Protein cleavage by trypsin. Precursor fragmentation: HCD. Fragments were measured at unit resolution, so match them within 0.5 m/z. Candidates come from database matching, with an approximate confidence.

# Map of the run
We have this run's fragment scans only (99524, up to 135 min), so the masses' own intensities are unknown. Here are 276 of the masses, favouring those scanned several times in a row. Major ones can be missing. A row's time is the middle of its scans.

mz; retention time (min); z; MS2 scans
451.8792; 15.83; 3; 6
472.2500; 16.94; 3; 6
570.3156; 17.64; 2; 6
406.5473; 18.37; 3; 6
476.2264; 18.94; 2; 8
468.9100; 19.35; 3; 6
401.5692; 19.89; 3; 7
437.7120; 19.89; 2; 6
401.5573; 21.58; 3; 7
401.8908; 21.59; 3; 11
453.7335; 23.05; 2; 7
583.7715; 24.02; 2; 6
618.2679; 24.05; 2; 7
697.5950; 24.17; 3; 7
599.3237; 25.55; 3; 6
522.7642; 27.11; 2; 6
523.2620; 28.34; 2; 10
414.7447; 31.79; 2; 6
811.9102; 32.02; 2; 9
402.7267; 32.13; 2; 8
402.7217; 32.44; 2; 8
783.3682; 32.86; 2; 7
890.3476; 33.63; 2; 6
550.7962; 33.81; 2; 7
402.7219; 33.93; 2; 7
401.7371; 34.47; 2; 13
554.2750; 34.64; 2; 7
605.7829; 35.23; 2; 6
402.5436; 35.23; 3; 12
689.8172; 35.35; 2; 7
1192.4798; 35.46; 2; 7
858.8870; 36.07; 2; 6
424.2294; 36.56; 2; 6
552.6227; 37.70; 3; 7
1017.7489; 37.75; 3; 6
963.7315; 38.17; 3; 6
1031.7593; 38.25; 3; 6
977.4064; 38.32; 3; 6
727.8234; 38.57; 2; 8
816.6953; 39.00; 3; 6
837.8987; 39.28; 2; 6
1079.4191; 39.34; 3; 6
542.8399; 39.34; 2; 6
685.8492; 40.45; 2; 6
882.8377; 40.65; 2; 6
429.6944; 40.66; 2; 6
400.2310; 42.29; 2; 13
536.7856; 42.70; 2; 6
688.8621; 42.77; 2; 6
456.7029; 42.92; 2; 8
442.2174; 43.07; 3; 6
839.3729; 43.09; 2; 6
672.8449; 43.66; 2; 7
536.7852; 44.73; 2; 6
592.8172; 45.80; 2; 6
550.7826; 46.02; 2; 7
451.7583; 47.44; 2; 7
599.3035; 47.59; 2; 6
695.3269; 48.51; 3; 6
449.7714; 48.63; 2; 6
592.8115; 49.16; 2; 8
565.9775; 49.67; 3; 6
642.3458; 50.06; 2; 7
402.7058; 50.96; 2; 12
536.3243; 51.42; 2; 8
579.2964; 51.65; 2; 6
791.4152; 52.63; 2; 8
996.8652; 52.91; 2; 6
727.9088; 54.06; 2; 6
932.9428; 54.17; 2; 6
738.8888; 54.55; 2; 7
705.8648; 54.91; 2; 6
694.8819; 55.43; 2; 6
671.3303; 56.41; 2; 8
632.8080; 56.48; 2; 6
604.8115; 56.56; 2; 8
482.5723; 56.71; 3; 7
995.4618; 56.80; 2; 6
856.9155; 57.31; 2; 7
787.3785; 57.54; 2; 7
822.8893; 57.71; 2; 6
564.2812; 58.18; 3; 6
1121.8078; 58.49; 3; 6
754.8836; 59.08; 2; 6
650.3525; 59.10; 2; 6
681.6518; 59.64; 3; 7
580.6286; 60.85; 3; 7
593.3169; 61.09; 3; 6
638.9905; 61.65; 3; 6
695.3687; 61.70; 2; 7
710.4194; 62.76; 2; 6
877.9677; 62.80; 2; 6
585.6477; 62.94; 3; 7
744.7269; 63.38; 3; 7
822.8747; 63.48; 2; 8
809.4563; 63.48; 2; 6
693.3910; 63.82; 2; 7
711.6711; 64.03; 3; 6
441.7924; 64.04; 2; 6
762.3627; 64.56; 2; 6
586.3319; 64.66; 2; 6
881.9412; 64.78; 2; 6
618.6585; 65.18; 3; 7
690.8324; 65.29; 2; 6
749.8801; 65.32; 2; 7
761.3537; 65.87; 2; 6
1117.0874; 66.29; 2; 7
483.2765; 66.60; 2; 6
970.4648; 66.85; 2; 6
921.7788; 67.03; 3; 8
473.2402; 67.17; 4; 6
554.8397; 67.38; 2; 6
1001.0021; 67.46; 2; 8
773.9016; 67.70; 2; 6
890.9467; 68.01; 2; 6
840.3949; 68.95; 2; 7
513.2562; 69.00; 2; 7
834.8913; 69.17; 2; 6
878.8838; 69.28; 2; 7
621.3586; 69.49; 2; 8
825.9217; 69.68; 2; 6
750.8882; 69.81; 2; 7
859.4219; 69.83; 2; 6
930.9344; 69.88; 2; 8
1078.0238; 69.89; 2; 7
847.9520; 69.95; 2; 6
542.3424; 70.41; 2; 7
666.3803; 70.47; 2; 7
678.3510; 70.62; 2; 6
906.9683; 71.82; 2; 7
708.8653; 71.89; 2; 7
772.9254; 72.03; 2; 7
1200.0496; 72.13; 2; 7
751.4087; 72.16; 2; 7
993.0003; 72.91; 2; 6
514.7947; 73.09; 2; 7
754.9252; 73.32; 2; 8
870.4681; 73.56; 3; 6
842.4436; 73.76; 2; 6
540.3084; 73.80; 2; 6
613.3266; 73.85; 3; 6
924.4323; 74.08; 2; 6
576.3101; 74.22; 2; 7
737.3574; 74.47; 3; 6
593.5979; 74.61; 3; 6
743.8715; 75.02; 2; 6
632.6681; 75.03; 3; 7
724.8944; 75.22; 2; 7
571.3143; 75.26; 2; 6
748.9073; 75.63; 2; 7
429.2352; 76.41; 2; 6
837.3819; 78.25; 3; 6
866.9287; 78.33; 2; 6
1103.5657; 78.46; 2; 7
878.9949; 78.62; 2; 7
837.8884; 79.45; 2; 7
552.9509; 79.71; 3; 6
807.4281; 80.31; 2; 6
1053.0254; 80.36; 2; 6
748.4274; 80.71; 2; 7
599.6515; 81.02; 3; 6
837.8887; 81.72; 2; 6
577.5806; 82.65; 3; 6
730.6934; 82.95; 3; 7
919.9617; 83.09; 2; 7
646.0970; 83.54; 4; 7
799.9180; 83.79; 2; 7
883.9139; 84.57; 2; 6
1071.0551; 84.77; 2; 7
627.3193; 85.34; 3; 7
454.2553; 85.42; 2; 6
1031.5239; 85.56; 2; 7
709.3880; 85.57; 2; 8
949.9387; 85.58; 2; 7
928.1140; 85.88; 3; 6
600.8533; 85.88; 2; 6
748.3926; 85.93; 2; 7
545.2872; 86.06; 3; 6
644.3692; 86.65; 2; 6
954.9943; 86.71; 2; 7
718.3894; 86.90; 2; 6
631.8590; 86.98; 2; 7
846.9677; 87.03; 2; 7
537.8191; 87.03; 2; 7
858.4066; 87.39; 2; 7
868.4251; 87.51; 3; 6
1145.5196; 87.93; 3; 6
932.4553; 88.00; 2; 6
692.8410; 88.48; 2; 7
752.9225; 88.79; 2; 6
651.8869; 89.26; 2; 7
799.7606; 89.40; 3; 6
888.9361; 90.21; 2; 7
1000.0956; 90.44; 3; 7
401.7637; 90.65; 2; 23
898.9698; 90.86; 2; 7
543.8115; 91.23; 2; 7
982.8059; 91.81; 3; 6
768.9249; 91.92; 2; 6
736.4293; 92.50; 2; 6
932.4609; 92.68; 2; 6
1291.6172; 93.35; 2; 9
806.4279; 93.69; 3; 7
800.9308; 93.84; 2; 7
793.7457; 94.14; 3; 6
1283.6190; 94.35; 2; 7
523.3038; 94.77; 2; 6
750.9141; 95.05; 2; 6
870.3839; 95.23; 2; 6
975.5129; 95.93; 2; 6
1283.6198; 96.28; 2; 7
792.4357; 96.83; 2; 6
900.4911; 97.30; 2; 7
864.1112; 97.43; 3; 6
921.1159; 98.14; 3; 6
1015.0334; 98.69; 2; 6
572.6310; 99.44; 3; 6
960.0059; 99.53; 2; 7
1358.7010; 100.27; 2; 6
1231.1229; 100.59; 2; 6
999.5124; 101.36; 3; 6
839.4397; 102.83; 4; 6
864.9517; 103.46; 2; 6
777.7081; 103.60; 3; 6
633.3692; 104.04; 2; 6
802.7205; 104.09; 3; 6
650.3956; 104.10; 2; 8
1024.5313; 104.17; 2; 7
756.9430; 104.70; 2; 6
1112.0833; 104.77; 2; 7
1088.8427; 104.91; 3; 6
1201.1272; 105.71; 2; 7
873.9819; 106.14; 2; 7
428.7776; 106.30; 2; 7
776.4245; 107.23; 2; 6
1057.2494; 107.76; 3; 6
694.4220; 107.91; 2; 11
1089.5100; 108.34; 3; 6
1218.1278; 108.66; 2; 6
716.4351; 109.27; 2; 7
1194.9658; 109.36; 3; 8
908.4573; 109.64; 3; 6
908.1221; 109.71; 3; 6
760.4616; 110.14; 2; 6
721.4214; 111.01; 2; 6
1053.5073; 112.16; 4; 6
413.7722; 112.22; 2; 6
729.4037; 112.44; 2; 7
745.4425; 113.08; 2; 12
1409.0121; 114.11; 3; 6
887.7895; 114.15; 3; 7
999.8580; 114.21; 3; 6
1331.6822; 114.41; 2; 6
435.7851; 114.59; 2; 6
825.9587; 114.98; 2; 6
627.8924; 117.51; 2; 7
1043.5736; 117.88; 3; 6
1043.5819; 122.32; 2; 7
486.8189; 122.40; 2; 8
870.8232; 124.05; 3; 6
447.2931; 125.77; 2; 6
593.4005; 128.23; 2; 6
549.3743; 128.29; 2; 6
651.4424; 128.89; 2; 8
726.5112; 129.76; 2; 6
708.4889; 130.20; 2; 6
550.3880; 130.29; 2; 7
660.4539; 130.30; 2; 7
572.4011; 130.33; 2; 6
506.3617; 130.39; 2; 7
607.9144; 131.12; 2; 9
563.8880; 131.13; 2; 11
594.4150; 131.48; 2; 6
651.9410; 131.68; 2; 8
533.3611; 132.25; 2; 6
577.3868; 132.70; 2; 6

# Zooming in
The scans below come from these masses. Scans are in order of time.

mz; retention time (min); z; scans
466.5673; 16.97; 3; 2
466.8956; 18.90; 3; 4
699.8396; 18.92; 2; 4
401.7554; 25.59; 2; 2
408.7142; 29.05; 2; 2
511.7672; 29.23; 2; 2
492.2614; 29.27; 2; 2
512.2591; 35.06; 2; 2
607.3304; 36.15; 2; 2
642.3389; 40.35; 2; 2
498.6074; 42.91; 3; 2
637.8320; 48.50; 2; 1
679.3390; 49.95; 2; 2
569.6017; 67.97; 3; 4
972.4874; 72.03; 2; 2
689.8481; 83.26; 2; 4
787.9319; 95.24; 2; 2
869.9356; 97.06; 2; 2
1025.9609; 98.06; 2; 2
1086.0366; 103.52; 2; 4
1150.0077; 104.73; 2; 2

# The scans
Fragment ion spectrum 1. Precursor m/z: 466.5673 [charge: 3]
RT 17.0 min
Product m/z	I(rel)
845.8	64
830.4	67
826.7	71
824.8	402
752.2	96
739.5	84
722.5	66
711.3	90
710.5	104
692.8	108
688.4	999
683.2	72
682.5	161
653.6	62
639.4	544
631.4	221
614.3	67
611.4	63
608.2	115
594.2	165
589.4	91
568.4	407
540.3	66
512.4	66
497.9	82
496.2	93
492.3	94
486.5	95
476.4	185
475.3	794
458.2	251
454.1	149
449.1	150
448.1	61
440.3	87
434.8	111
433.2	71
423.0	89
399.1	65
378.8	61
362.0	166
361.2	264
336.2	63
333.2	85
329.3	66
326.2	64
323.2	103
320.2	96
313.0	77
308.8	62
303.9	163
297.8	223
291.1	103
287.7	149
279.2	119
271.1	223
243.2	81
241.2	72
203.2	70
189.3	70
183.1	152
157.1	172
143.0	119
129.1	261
Annotated peaks: y3 +GER 361.2, y4 +N 475.3, y5++ +V 287.7, y6 +G 631.4, y7 +G 688.4, y9 +AA 830.4, b3 +GGR 271.1, b6 +PAE 568.4, b7 +A 639.4, b7++ 320.2, b8 +A 710.5, y4-NH3 458.2, y6-NH3 614.3, a3 243.2, y4 iso1 476.4
Candidate peptides: {"GGRPAEAAGGVNGER": "secure"}

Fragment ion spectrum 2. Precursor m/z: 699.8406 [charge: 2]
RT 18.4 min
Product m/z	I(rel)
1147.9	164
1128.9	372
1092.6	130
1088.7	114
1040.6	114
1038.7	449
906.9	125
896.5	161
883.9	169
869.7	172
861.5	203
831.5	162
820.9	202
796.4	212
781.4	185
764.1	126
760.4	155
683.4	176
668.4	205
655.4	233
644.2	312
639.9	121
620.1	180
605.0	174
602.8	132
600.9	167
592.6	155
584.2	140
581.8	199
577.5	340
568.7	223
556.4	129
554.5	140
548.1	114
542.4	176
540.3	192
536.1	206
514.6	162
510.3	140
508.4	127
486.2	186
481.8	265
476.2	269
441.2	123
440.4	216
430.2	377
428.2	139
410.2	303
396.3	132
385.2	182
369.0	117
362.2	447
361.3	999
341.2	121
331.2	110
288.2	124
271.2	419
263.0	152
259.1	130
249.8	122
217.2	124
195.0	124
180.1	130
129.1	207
Annotated peaks: y3 +GER 361.3, y4 +N[+0.9840] 476.2, y8 760.4, y9 +A 831.5, y12 +PAE 1128.9, b3 +GGR 271.2, b12 1038.7
Candidate peptides: {"GGRPAEAAGGVN[+0.9840]GER": "outside chance"}

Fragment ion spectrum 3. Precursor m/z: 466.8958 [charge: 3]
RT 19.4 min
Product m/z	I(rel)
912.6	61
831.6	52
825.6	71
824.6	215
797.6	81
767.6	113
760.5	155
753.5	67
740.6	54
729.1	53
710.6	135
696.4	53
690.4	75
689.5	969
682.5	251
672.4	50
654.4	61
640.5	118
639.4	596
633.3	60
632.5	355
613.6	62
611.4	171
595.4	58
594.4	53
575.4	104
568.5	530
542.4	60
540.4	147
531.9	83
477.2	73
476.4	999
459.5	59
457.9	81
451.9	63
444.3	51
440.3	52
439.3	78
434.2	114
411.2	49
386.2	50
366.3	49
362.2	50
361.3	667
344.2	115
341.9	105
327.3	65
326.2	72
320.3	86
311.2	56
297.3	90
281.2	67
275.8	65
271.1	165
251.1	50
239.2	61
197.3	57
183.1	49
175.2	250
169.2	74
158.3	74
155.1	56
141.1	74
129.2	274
Compared with scan 1, this peptide measures about 0.99 Da heavier. Recurring here: that scan's b6, b7, b7++, b8 and y3.
Annotated peaks: y1 +R 175.2, y3 +GE 361.3, y4 +N[+0.9840] 476.4, y5 +V 575.4, y6 +G 632.5, y7 +G 689.5, y8 +A 760.5, y9 +A 831.6, b6 568.5, b7 +A 639.4, b7++ 320.3, b8 +A 710.6, b9 +G 767.6, b10 +G 824.6, y1-NH3 158.3, y7-NH3 672.4, y3 iso1 362.2, y4 iso1 477.2, b7 iso1 640.5, y7 iso1 690.4, b10 iso1 825.6
Candidate peptides: {"GGRPAEAAGGVN[+0.9840]GER": "secure"}

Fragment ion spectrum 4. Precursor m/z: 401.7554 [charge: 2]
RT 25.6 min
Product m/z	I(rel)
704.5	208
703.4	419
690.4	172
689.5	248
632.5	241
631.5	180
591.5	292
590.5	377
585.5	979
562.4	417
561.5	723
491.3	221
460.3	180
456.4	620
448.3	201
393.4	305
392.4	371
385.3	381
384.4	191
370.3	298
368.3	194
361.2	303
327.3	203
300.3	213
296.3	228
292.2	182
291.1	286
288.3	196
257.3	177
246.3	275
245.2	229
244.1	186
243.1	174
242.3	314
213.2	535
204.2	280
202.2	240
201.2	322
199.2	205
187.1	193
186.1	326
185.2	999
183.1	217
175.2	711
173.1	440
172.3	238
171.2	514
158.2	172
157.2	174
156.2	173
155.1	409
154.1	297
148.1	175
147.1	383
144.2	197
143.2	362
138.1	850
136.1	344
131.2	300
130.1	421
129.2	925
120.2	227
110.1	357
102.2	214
Annotated peaks: y1 +K 147.1, y2 +G 204.2, y3 +S 291.1, y4 +T 392.4, y5 +V 491.3, y5++ 246.3, y6 +V 590.5, y7 +I 703.4, b2 +VI 213.2, y1-H2O 129.2, a2 185.2, y7 iso1 704.5
Candidate peptides: {"VIVVTSGK": "secure"}

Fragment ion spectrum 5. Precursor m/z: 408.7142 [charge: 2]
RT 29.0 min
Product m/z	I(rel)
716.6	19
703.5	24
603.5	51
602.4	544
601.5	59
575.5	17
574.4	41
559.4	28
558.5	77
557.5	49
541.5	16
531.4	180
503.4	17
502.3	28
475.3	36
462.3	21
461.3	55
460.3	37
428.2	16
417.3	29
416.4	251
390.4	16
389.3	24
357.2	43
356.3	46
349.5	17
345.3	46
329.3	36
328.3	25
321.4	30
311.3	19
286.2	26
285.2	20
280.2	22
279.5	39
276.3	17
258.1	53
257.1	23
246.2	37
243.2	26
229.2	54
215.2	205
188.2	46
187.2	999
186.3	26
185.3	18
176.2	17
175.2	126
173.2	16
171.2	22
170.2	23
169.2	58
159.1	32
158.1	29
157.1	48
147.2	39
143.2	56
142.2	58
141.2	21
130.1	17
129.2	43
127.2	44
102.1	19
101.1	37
Annotated peaks: y1 +R 175.2, y2 +A 246.2, y3 +V 345.3, y4 +A 416.4, y5 +D 531.4, y6 +A 602.4, b2 +DV 215.2, b3 +A 286.2, y2-NH3 229.2, y3-NH3 328.3, a2 187.2, a3 258.1, y4 iso1 417.3, y6 iso1 603.5
Candidate peptides: {"DVADAVAR": "secure"}

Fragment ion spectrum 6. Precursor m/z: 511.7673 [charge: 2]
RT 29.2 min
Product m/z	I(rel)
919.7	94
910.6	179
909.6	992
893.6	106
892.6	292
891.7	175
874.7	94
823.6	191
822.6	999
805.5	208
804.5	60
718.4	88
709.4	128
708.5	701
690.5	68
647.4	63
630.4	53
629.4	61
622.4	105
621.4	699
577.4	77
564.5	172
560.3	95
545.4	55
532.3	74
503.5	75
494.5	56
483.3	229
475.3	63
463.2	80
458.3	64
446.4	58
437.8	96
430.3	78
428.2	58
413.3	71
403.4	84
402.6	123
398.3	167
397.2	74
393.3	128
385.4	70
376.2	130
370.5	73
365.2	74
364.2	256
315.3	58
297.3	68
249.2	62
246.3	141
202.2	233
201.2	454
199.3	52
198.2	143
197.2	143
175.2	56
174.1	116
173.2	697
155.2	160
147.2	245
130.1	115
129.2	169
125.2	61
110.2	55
Annotated peaks: y1 +K 147.2, y2 +V 246.3, y3 +F 393.3, y5 +GN 564.5, y6 +G 621.4, y7 +S 708.5, y8 +N 822.6, y9 +S 909.6, b2 +LS 201.2, b3 +N 315.3, b7 630.4, y1-H2O 129.2, y3-NH3 376.2, y7-H2O 690.5, y8-H2O 804.5, b3-H2O 297.3, a2 173.2, y6 iso1 622.4, y7 iso1 709.4, y8 iso1 823.6, y9 iso1 910.6
Candidate peptides: {"LSNSGGNFVK": "secure"}

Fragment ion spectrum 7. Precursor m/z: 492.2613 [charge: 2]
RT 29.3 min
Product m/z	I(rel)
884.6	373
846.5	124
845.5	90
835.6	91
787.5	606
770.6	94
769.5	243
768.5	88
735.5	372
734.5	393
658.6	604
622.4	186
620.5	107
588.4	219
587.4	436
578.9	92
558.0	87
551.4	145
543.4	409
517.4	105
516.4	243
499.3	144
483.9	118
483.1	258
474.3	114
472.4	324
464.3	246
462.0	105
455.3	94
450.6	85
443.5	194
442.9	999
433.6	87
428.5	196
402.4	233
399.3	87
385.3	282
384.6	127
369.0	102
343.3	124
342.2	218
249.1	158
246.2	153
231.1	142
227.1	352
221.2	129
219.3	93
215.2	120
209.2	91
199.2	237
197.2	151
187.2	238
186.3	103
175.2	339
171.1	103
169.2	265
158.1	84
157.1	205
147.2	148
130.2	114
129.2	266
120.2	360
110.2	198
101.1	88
Annotated peaks: y1 +R 175.2, y4 +PTV 472.4, y5 +A 543.4, y6 +D 658.6, y7 +E 787.5, y8 +P 884.6, y8++ 442.9, b2 +VP 197.2, a2 169.2
Candidate peptides: {"VPEDAPTVR": "secure"}

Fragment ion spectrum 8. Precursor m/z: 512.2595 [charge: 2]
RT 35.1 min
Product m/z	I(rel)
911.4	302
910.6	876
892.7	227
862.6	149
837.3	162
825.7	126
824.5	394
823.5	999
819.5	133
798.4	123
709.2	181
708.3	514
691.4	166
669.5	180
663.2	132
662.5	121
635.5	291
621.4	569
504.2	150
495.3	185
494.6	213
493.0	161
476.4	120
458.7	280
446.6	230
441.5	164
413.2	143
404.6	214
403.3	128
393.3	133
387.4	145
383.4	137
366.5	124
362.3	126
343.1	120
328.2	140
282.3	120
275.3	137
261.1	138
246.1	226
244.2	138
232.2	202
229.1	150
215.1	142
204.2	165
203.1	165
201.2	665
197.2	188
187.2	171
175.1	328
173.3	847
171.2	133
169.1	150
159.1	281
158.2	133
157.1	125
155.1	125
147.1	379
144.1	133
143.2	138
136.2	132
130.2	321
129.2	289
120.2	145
Relative to scan 6, the neutral mass is about 0.98 Da heavier. Recurring here: that scan's b2, y1, y2, y3, y6 and y7.
Annotated peaks: y1 +K 147.1, y2 +V 246.1, y3 +F 393.3, y6 +GGN 621.4, y7 +S 708.3, y8 +N[+0.9840] 823.5, y9 +S 910.6, b2 +LS 201.2, b4 +N[+0.9840]S 403.3, y1-H2O 129.2, y1-NH3 130.2, a2 173.3, immonium F 120.2, y7 iso1 709.2, y8 iso1 824.5, y9 iso1 911.4
Candidate peptides: {"LSN[+0.9840]SGGNFVK": "secure"}

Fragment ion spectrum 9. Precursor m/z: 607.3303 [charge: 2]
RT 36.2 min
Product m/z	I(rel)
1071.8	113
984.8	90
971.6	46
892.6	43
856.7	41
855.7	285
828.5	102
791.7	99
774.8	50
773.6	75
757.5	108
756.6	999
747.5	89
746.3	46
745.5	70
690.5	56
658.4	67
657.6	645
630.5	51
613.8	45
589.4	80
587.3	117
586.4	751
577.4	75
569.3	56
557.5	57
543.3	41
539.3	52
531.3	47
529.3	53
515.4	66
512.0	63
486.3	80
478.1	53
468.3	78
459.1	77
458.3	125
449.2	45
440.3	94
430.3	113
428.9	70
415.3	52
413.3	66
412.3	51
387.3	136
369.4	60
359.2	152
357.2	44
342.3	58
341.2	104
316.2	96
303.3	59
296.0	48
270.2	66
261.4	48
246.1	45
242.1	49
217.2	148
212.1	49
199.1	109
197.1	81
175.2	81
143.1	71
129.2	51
Annotated peaks: y1 +R 175.2, y5 586.4, y6 +A 657.6, y7 +V 756.6, y8 +V 855.7, y9 +E 984.8, y10 +S 1071.8, b2 +AA 143.1, b4 +SE 359.2, b5 +V 458.3, b6 +V 557.5, b3-H2O 212.1, b4-H2O 341.2, b5-H2O 440.3, b6-H2O 539.3, a5 430.3, y5 iso1 587.3, y6 iso1 658.4, y7 iso1 757.5, y8 iso1 856.7
Candidate peptides: {"AASEVVAPTNVR": "secure"}

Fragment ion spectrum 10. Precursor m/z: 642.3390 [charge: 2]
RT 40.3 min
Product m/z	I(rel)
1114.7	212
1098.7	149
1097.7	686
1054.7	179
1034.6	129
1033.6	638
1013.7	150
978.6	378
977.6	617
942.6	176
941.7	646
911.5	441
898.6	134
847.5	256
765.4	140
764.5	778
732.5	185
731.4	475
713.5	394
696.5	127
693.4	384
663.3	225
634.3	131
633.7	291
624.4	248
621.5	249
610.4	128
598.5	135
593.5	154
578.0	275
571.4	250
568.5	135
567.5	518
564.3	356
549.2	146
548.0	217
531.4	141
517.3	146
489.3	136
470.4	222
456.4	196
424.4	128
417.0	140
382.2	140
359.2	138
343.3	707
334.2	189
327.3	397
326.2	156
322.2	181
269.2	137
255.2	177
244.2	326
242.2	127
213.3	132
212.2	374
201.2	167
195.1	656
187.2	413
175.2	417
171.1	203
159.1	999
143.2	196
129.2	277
Annotated peaks: y1 +R 175.2, y3 +AP 343.3, y5 +LD 571.4, y10++ 578.0, b5 598.5, b6 +D 713.5, b8 +LD 941.7, y3-NH3 326.2, b2-NH3 269.2, p-H2O++ 633.7, b8 iso1 942.6
Candidate peptides: {"ERVNVDLDAPR": "secure"}

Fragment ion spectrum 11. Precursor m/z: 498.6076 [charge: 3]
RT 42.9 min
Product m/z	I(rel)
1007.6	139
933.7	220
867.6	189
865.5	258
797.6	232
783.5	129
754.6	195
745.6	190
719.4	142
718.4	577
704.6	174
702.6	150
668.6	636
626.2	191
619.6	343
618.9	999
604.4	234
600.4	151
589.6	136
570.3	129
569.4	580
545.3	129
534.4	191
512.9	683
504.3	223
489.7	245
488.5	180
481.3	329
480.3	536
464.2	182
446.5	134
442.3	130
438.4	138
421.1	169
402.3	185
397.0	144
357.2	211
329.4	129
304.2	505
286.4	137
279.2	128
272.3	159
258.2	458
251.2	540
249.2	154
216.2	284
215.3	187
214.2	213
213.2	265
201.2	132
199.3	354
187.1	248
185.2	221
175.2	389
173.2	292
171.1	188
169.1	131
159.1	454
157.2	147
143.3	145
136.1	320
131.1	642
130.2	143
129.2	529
Annotated peaks: y1 +R 175.2, y2 +E 304.2, y6 783.5, y7++ +G 421.1, y9++ +PS 512.9, y10++ +L 569.4, y11++ +V 618.9, y12++ +V 668.6, b2 +SA 159.1, b3 +V 258.2, b4 +V 357.2, y1-H2O 157.2, a2 131.1
Candidate peptides: {"SAVVLPSGPRPEER": "secure"}

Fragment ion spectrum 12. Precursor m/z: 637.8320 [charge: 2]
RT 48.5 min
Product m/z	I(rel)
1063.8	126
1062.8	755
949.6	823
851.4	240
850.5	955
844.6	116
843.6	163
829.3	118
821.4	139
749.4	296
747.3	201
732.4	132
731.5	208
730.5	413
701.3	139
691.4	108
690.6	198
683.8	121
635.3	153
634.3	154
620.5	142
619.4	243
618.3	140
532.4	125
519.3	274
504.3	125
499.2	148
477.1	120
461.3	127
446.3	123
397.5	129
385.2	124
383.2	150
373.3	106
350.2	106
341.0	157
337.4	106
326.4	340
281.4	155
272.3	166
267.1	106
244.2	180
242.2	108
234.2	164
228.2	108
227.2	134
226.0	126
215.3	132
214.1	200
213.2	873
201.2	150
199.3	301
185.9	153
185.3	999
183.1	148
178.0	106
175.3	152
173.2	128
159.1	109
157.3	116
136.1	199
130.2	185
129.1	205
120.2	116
Annotated peaks: y1 +R 175.3, y4 +ENT 519.3, y5 +D 634.3, y6 +D 749.4, y7 +T 850.5, y8 +V 949.6, y9 +L 1062.8, b2 +VL 213.2, b3 +L 326.4, y1-H2O 157.3, y3-NH3 373.3, a2 185.3, a4 397.5, y7 iso1 851.4, y9 iso1 1063.8
Candidate peptides: {"VLLVTDDENTR": "secure"}

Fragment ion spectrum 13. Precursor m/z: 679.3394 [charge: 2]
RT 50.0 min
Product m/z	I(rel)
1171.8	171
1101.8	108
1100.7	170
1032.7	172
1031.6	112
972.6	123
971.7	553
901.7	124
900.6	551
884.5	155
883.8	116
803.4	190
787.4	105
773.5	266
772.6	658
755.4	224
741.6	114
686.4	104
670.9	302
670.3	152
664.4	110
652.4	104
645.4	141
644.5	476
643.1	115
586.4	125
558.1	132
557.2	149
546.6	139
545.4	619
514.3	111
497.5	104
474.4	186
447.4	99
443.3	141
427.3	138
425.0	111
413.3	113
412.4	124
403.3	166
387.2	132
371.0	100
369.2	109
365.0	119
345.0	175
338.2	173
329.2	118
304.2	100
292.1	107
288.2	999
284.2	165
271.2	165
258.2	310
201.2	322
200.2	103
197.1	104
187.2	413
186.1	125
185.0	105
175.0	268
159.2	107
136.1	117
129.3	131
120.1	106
Annotated peaks: y2 +IR 288.2, y3 +D 403.3, y4 +A 474.4, y5 +A 545.4, y6 +V 644.5, y7 +Q 772.6, y8 +Q 900.6, y9 +A 971.7, y10 +E 1100.7, y11 +A 1171.8, b2 +GE 187.2, b3 +A 258.2, b4 +E 387.2, b9 884.5, y2-NH3 271.2, b4-H2O 369.2, a2 159.2, a7 686.4, b6 or y11++ 586.4, y5 iso1 546.6, y6 iso1 645.4, y7 iso1 773.5, y8 iso1 901.7, y9 iso1 972.6, y10 iso1 1101.8
Candidate peptides: {"GEAEAQQVAADIR": "secure"}

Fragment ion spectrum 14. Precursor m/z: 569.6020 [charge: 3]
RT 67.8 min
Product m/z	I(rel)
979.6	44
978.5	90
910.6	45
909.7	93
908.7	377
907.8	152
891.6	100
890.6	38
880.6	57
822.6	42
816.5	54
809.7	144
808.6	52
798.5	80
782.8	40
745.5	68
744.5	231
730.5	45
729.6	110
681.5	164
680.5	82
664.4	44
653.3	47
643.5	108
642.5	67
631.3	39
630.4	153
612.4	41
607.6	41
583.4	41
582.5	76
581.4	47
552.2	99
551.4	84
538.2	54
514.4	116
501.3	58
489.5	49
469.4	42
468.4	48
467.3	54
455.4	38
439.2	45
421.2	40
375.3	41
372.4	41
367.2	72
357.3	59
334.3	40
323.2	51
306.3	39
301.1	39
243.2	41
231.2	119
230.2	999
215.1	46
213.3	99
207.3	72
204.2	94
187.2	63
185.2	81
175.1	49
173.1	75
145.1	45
Annotated peaks: y2 +GK 204.2, y3 +Y 367.2, y4 +F 514.4, y5 +E 643.5, y6 +T 744.5, y7 +F 891.6, y8 +S 978.5, b4 372.4, b5 +E 501.3, b6 +E 630.4, b8 +VS 816.5, b6-H2O 612.4, b8-H2O 798.5, b6 iso1 631.3, y6 iso1 745.5, y8 iso1 979.6
Candidate peptides: {"KGEGEEVSFTEFYGK": "secure"}

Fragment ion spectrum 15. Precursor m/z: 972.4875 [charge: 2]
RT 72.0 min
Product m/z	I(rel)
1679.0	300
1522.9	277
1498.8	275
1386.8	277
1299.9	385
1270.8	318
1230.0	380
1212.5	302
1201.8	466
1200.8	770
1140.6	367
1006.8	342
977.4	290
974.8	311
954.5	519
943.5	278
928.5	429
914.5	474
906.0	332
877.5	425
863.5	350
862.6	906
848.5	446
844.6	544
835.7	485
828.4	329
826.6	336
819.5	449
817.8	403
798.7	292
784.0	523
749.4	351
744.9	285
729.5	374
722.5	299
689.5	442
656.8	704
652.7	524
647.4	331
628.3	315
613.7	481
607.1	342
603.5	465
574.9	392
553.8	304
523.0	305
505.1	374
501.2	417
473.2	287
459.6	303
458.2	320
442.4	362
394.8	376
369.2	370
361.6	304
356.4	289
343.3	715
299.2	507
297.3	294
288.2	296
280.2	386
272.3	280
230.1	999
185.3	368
Annotated peaks: y2 +LR 288.2, y5 +EGE 603.5, y7 +LQ 844.6, y10 +NIE 1200.8, y11 +V 1299.9, y12 +S 1386.8, y13-NH3 1498.8, y10 iso1 1201.8
Candidate peptides: {"GSVGQESVNIELQEGELR": "probable"}

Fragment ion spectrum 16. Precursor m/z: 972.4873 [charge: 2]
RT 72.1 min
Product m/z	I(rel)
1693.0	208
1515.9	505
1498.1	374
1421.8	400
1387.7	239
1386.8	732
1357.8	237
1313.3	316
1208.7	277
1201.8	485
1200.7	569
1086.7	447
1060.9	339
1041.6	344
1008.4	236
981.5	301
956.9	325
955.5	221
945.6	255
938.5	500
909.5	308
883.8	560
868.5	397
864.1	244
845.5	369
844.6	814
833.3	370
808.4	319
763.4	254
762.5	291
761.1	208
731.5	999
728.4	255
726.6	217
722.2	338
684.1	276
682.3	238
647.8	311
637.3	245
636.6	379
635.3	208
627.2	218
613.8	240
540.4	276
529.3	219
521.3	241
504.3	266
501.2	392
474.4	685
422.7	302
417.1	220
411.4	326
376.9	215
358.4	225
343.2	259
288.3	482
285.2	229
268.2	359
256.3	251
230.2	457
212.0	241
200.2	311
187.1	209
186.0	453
Same precursor as scan 15 and at about the same time. Shared peaks include that scan's y2, y7, y10 and y12.
Annotated peaks: y2 +LR 288.3, y4 +GE 474.4, y6 +QE 731.5, y7 +L 844.6, y9 +IE 1086.7, y10 +N 1200.7, y12 +SV 1386.8, y13 +E 1515.9, y8-H2O 955.5, b6-H2O 540.4, y7 iso1 845.5, y10 iso1 1201.8, y12 iso1 1387.7
Candidate peptides: {"GSVGQESVNIELQEGELR": "secure"}

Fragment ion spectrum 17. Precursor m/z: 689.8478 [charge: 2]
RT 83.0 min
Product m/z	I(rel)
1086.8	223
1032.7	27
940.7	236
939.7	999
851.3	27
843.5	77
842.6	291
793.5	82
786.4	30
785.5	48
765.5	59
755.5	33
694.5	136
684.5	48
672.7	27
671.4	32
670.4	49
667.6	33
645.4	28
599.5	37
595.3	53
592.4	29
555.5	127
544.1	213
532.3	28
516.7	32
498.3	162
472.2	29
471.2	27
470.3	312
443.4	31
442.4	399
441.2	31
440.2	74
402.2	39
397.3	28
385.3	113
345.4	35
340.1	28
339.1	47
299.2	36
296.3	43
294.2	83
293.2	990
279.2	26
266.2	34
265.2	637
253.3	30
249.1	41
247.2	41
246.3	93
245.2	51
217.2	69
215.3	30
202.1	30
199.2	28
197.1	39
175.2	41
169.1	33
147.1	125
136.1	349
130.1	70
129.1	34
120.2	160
Annotated peaks: y1 +K 147.1, y2 +V 246.3, y3 +V 345.4, y4 +P 442.4, y5 +L 555.5, y7 +DD 785.5, y8 +G 842.6, y9 +P 939.7, y9++ 470.3, y10 +F 1086.8, y10++ 544.1, b2 +YE 293.2, b3 +F 440.2, y1-H2O 129.1, y1-NH3 130.1, a2 265.2, immonium F 120.2, b3 iso1 441.2, y4 iso1 443.4, y7 iso1 786.4, y8 iso1 843.5, y9 iso1 940.7
Candidate peptides: {"YEFPGDDLPVVK": "secure"}

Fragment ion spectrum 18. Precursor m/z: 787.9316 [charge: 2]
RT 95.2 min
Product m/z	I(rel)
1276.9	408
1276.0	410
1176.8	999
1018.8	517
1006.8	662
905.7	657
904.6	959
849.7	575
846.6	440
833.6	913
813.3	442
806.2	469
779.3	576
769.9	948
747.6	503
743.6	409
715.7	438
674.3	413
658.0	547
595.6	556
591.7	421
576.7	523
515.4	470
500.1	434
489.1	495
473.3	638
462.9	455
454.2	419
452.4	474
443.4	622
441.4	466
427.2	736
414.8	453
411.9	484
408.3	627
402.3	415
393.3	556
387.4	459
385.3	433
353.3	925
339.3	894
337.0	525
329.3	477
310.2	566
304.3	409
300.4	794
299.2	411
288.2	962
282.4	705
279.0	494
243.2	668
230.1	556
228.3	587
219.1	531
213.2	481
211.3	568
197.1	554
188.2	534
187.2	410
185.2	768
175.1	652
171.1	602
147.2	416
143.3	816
Annotated peaks: y1 +R 175.1, y3 +DP 387.4, b2 +AV 171.1, b3 +G 228.3, b4 +T 329.3, b10 1018.8, a2 143.3, p-H2O++ 779.3
Candidate peptides: {"AVGTAYDKVIGLDPR": "probable"}

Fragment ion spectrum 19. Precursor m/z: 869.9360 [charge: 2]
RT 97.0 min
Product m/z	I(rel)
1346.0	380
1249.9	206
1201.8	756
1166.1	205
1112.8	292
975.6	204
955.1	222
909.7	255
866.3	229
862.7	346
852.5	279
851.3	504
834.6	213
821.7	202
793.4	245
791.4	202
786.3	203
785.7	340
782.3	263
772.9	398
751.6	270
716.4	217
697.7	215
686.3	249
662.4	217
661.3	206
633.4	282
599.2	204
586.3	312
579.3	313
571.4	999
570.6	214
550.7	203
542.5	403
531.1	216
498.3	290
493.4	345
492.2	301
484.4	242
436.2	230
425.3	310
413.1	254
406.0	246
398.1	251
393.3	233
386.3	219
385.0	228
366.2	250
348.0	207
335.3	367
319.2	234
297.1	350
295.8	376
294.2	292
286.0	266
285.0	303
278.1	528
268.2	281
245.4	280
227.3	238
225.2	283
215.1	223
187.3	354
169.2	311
Annotated peaks: y5 571.4, y6 +D 686.3, y7 +V 785.7, y11 1201.8, b3 +GGY 278.1, b4 +F 425.3
Candidate peptides: {"GGYFISLDTVDPVAER": "probable"}

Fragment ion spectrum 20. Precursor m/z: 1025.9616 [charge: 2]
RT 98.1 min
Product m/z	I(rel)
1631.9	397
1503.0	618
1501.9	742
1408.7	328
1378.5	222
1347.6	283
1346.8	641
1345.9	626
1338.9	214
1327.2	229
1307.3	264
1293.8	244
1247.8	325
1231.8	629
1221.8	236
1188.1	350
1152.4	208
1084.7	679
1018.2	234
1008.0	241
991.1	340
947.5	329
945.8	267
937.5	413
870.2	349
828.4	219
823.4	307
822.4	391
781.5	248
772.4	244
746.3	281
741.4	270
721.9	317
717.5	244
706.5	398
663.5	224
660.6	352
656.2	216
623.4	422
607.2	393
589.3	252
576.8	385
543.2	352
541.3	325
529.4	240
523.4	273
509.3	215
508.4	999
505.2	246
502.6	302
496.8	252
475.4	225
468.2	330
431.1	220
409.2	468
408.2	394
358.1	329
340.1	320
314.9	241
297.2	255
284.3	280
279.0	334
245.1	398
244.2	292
Annotated peaks: y3 +YAR 409.2, y4 +V 508.4, y5 +D 623.4, y7 +QA 822.4, y8 +D 937.5, y9 +F 1084.7, y9++ 543.2, y10 +F 1231.8, y11 +N 1345.9, y13 +GV 1501.9, b6 607.2, b7 +V 706.5, b6-H2O 589.3, y4 iso1 509.3, y11 iso1 1346.8, y13 iso1 1503.0
Candidate peptides: {"AAYDEGVNFFDQADVYAR": "secure"}

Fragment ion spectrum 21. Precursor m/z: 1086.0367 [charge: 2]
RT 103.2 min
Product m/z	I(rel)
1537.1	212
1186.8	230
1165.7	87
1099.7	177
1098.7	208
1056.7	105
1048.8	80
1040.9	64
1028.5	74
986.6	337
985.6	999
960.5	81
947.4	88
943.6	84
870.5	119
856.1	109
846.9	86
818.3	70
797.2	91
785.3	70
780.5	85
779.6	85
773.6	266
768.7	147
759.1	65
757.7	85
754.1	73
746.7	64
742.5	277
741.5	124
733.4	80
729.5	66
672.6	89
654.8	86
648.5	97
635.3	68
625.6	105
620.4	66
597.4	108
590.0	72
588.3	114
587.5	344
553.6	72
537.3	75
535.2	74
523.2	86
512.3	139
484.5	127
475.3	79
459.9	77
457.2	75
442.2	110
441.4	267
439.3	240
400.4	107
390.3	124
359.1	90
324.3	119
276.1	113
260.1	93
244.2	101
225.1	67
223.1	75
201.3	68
Annotated peaks: y2 +EK 276.1, y5 +PTL 587.5, y6 +W 773.6, y8 +PD 985.6, y9 +I 1098.7, y13 1537.1, b5 635.3, b8 +PNN 960.5, b10 +LI 1186.8, y7-H2O 870.5, b8-NH3 943.6, y5 iso1 588.3, y8 iso1 986.6, y9 iso1 1099.7
Candidate peptides: {"IYNEDPNNLIPDWPTLEK": "probable"}

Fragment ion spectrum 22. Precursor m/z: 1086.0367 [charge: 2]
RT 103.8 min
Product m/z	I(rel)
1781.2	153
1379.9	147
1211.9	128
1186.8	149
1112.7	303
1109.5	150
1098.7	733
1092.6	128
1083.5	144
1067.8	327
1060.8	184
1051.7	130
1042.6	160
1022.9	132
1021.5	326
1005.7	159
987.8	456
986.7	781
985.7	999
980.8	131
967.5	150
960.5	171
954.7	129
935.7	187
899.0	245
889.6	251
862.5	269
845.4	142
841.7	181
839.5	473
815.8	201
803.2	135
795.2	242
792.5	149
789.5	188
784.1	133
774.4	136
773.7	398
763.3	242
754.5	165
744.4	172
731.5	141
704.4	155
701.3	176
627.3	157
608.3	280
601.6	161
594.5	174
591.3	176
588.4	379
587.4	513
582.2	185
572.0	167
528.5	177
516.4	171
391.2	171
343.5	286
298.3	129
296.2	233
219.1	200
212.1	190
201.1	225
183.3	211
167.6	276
The same precursor as scan 21. Recurring here: that scan's b8, b10, y5, y6, y8 and y9.
Annotated peaks: y5 587.4, y6 +W 773.7, y8 +PD 985.7, y9 +I 1098.7, y10 +L 1211.9, y15 1781.2, b3 +IYN 391.2, b8 960.5, b10 +LI 1186.8, a6 704.4, y8 iso1 986.7
Candidate peptides: {"IYNEDPNNLIPDWPTLEK": "probable"}

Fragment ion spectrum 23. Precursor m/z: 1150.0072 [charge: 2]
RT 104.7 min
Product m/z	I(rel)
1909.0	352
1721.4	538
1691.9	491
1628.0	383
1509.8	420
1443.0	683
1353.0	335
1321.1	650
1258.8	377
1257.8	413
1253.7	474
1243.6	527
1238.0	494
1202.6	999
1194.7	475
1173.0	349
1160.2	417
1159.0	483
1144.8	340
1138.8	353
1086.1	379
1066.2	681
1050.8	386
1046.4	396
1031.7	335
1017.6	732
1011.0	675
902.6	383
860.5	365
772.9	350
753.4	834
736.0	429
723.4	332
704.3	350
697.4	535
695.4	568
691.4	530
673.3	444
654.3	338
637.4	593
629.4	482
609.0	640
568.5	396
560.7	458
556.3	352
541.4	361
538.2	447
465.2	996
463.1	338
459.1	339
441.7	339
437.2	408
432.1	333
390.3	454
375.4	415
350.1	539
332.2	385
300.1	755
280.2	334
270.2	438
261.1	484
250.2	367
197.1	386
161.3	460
Annotated peaks: y3 +VYR 437.2, y10 1202.6, y15 1691.9, y18++ +LSE 1011.0, b6 723.4, b2-H2O 261.1
Candidate peptides: {"YDLSEDASTDTAM[+15.9949]IFGEVYR": "probable"}

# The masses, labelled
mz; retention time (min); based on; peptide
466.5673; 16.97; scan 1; GGRPAEAAGGVNGER
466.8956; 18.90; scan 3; GGRPAEAAGGVN[+0.9840]GER
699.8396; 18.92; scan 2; GGRPAEAAGGVN[+0.9840]GER (only a guess)
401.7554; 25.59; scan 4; VIVVTSGK
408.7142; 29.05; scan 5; DVADAVAR
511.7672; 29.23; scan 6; LSNSGGNFVK
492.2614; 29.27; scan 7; VPEDAPTVR
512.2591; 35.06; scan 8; LSN[+0.9840]SGGNFVK
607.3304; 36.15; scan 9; AASEVVAPTNVR
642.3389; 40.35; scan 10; ERVNVDLDAPR
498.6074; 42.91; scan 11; SAVVLPSGPRPEER
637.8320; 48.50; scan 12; VLLVTDDENTR
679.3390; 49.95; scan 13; GEAEAQQVAADIR
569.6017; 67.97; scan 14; KGEGEEVSFTEFYGK
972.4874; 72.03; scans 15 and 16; GSVGQESVNIELQEGELR
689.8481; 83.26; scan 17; YEFPGDDLPVVK
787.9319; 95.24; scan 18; AVGTAYDKVIGLDPR
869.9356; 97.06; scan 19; GGYFISLDTVDPVAER
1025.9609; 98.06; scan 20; AAYDEGVNFFDQADVYAR
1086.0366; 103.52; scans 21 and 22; IYNEDPNNLIPDWPTLEK
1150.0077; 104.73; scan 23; YDLSEDASTDTAM[+15.9949]IFGEVYR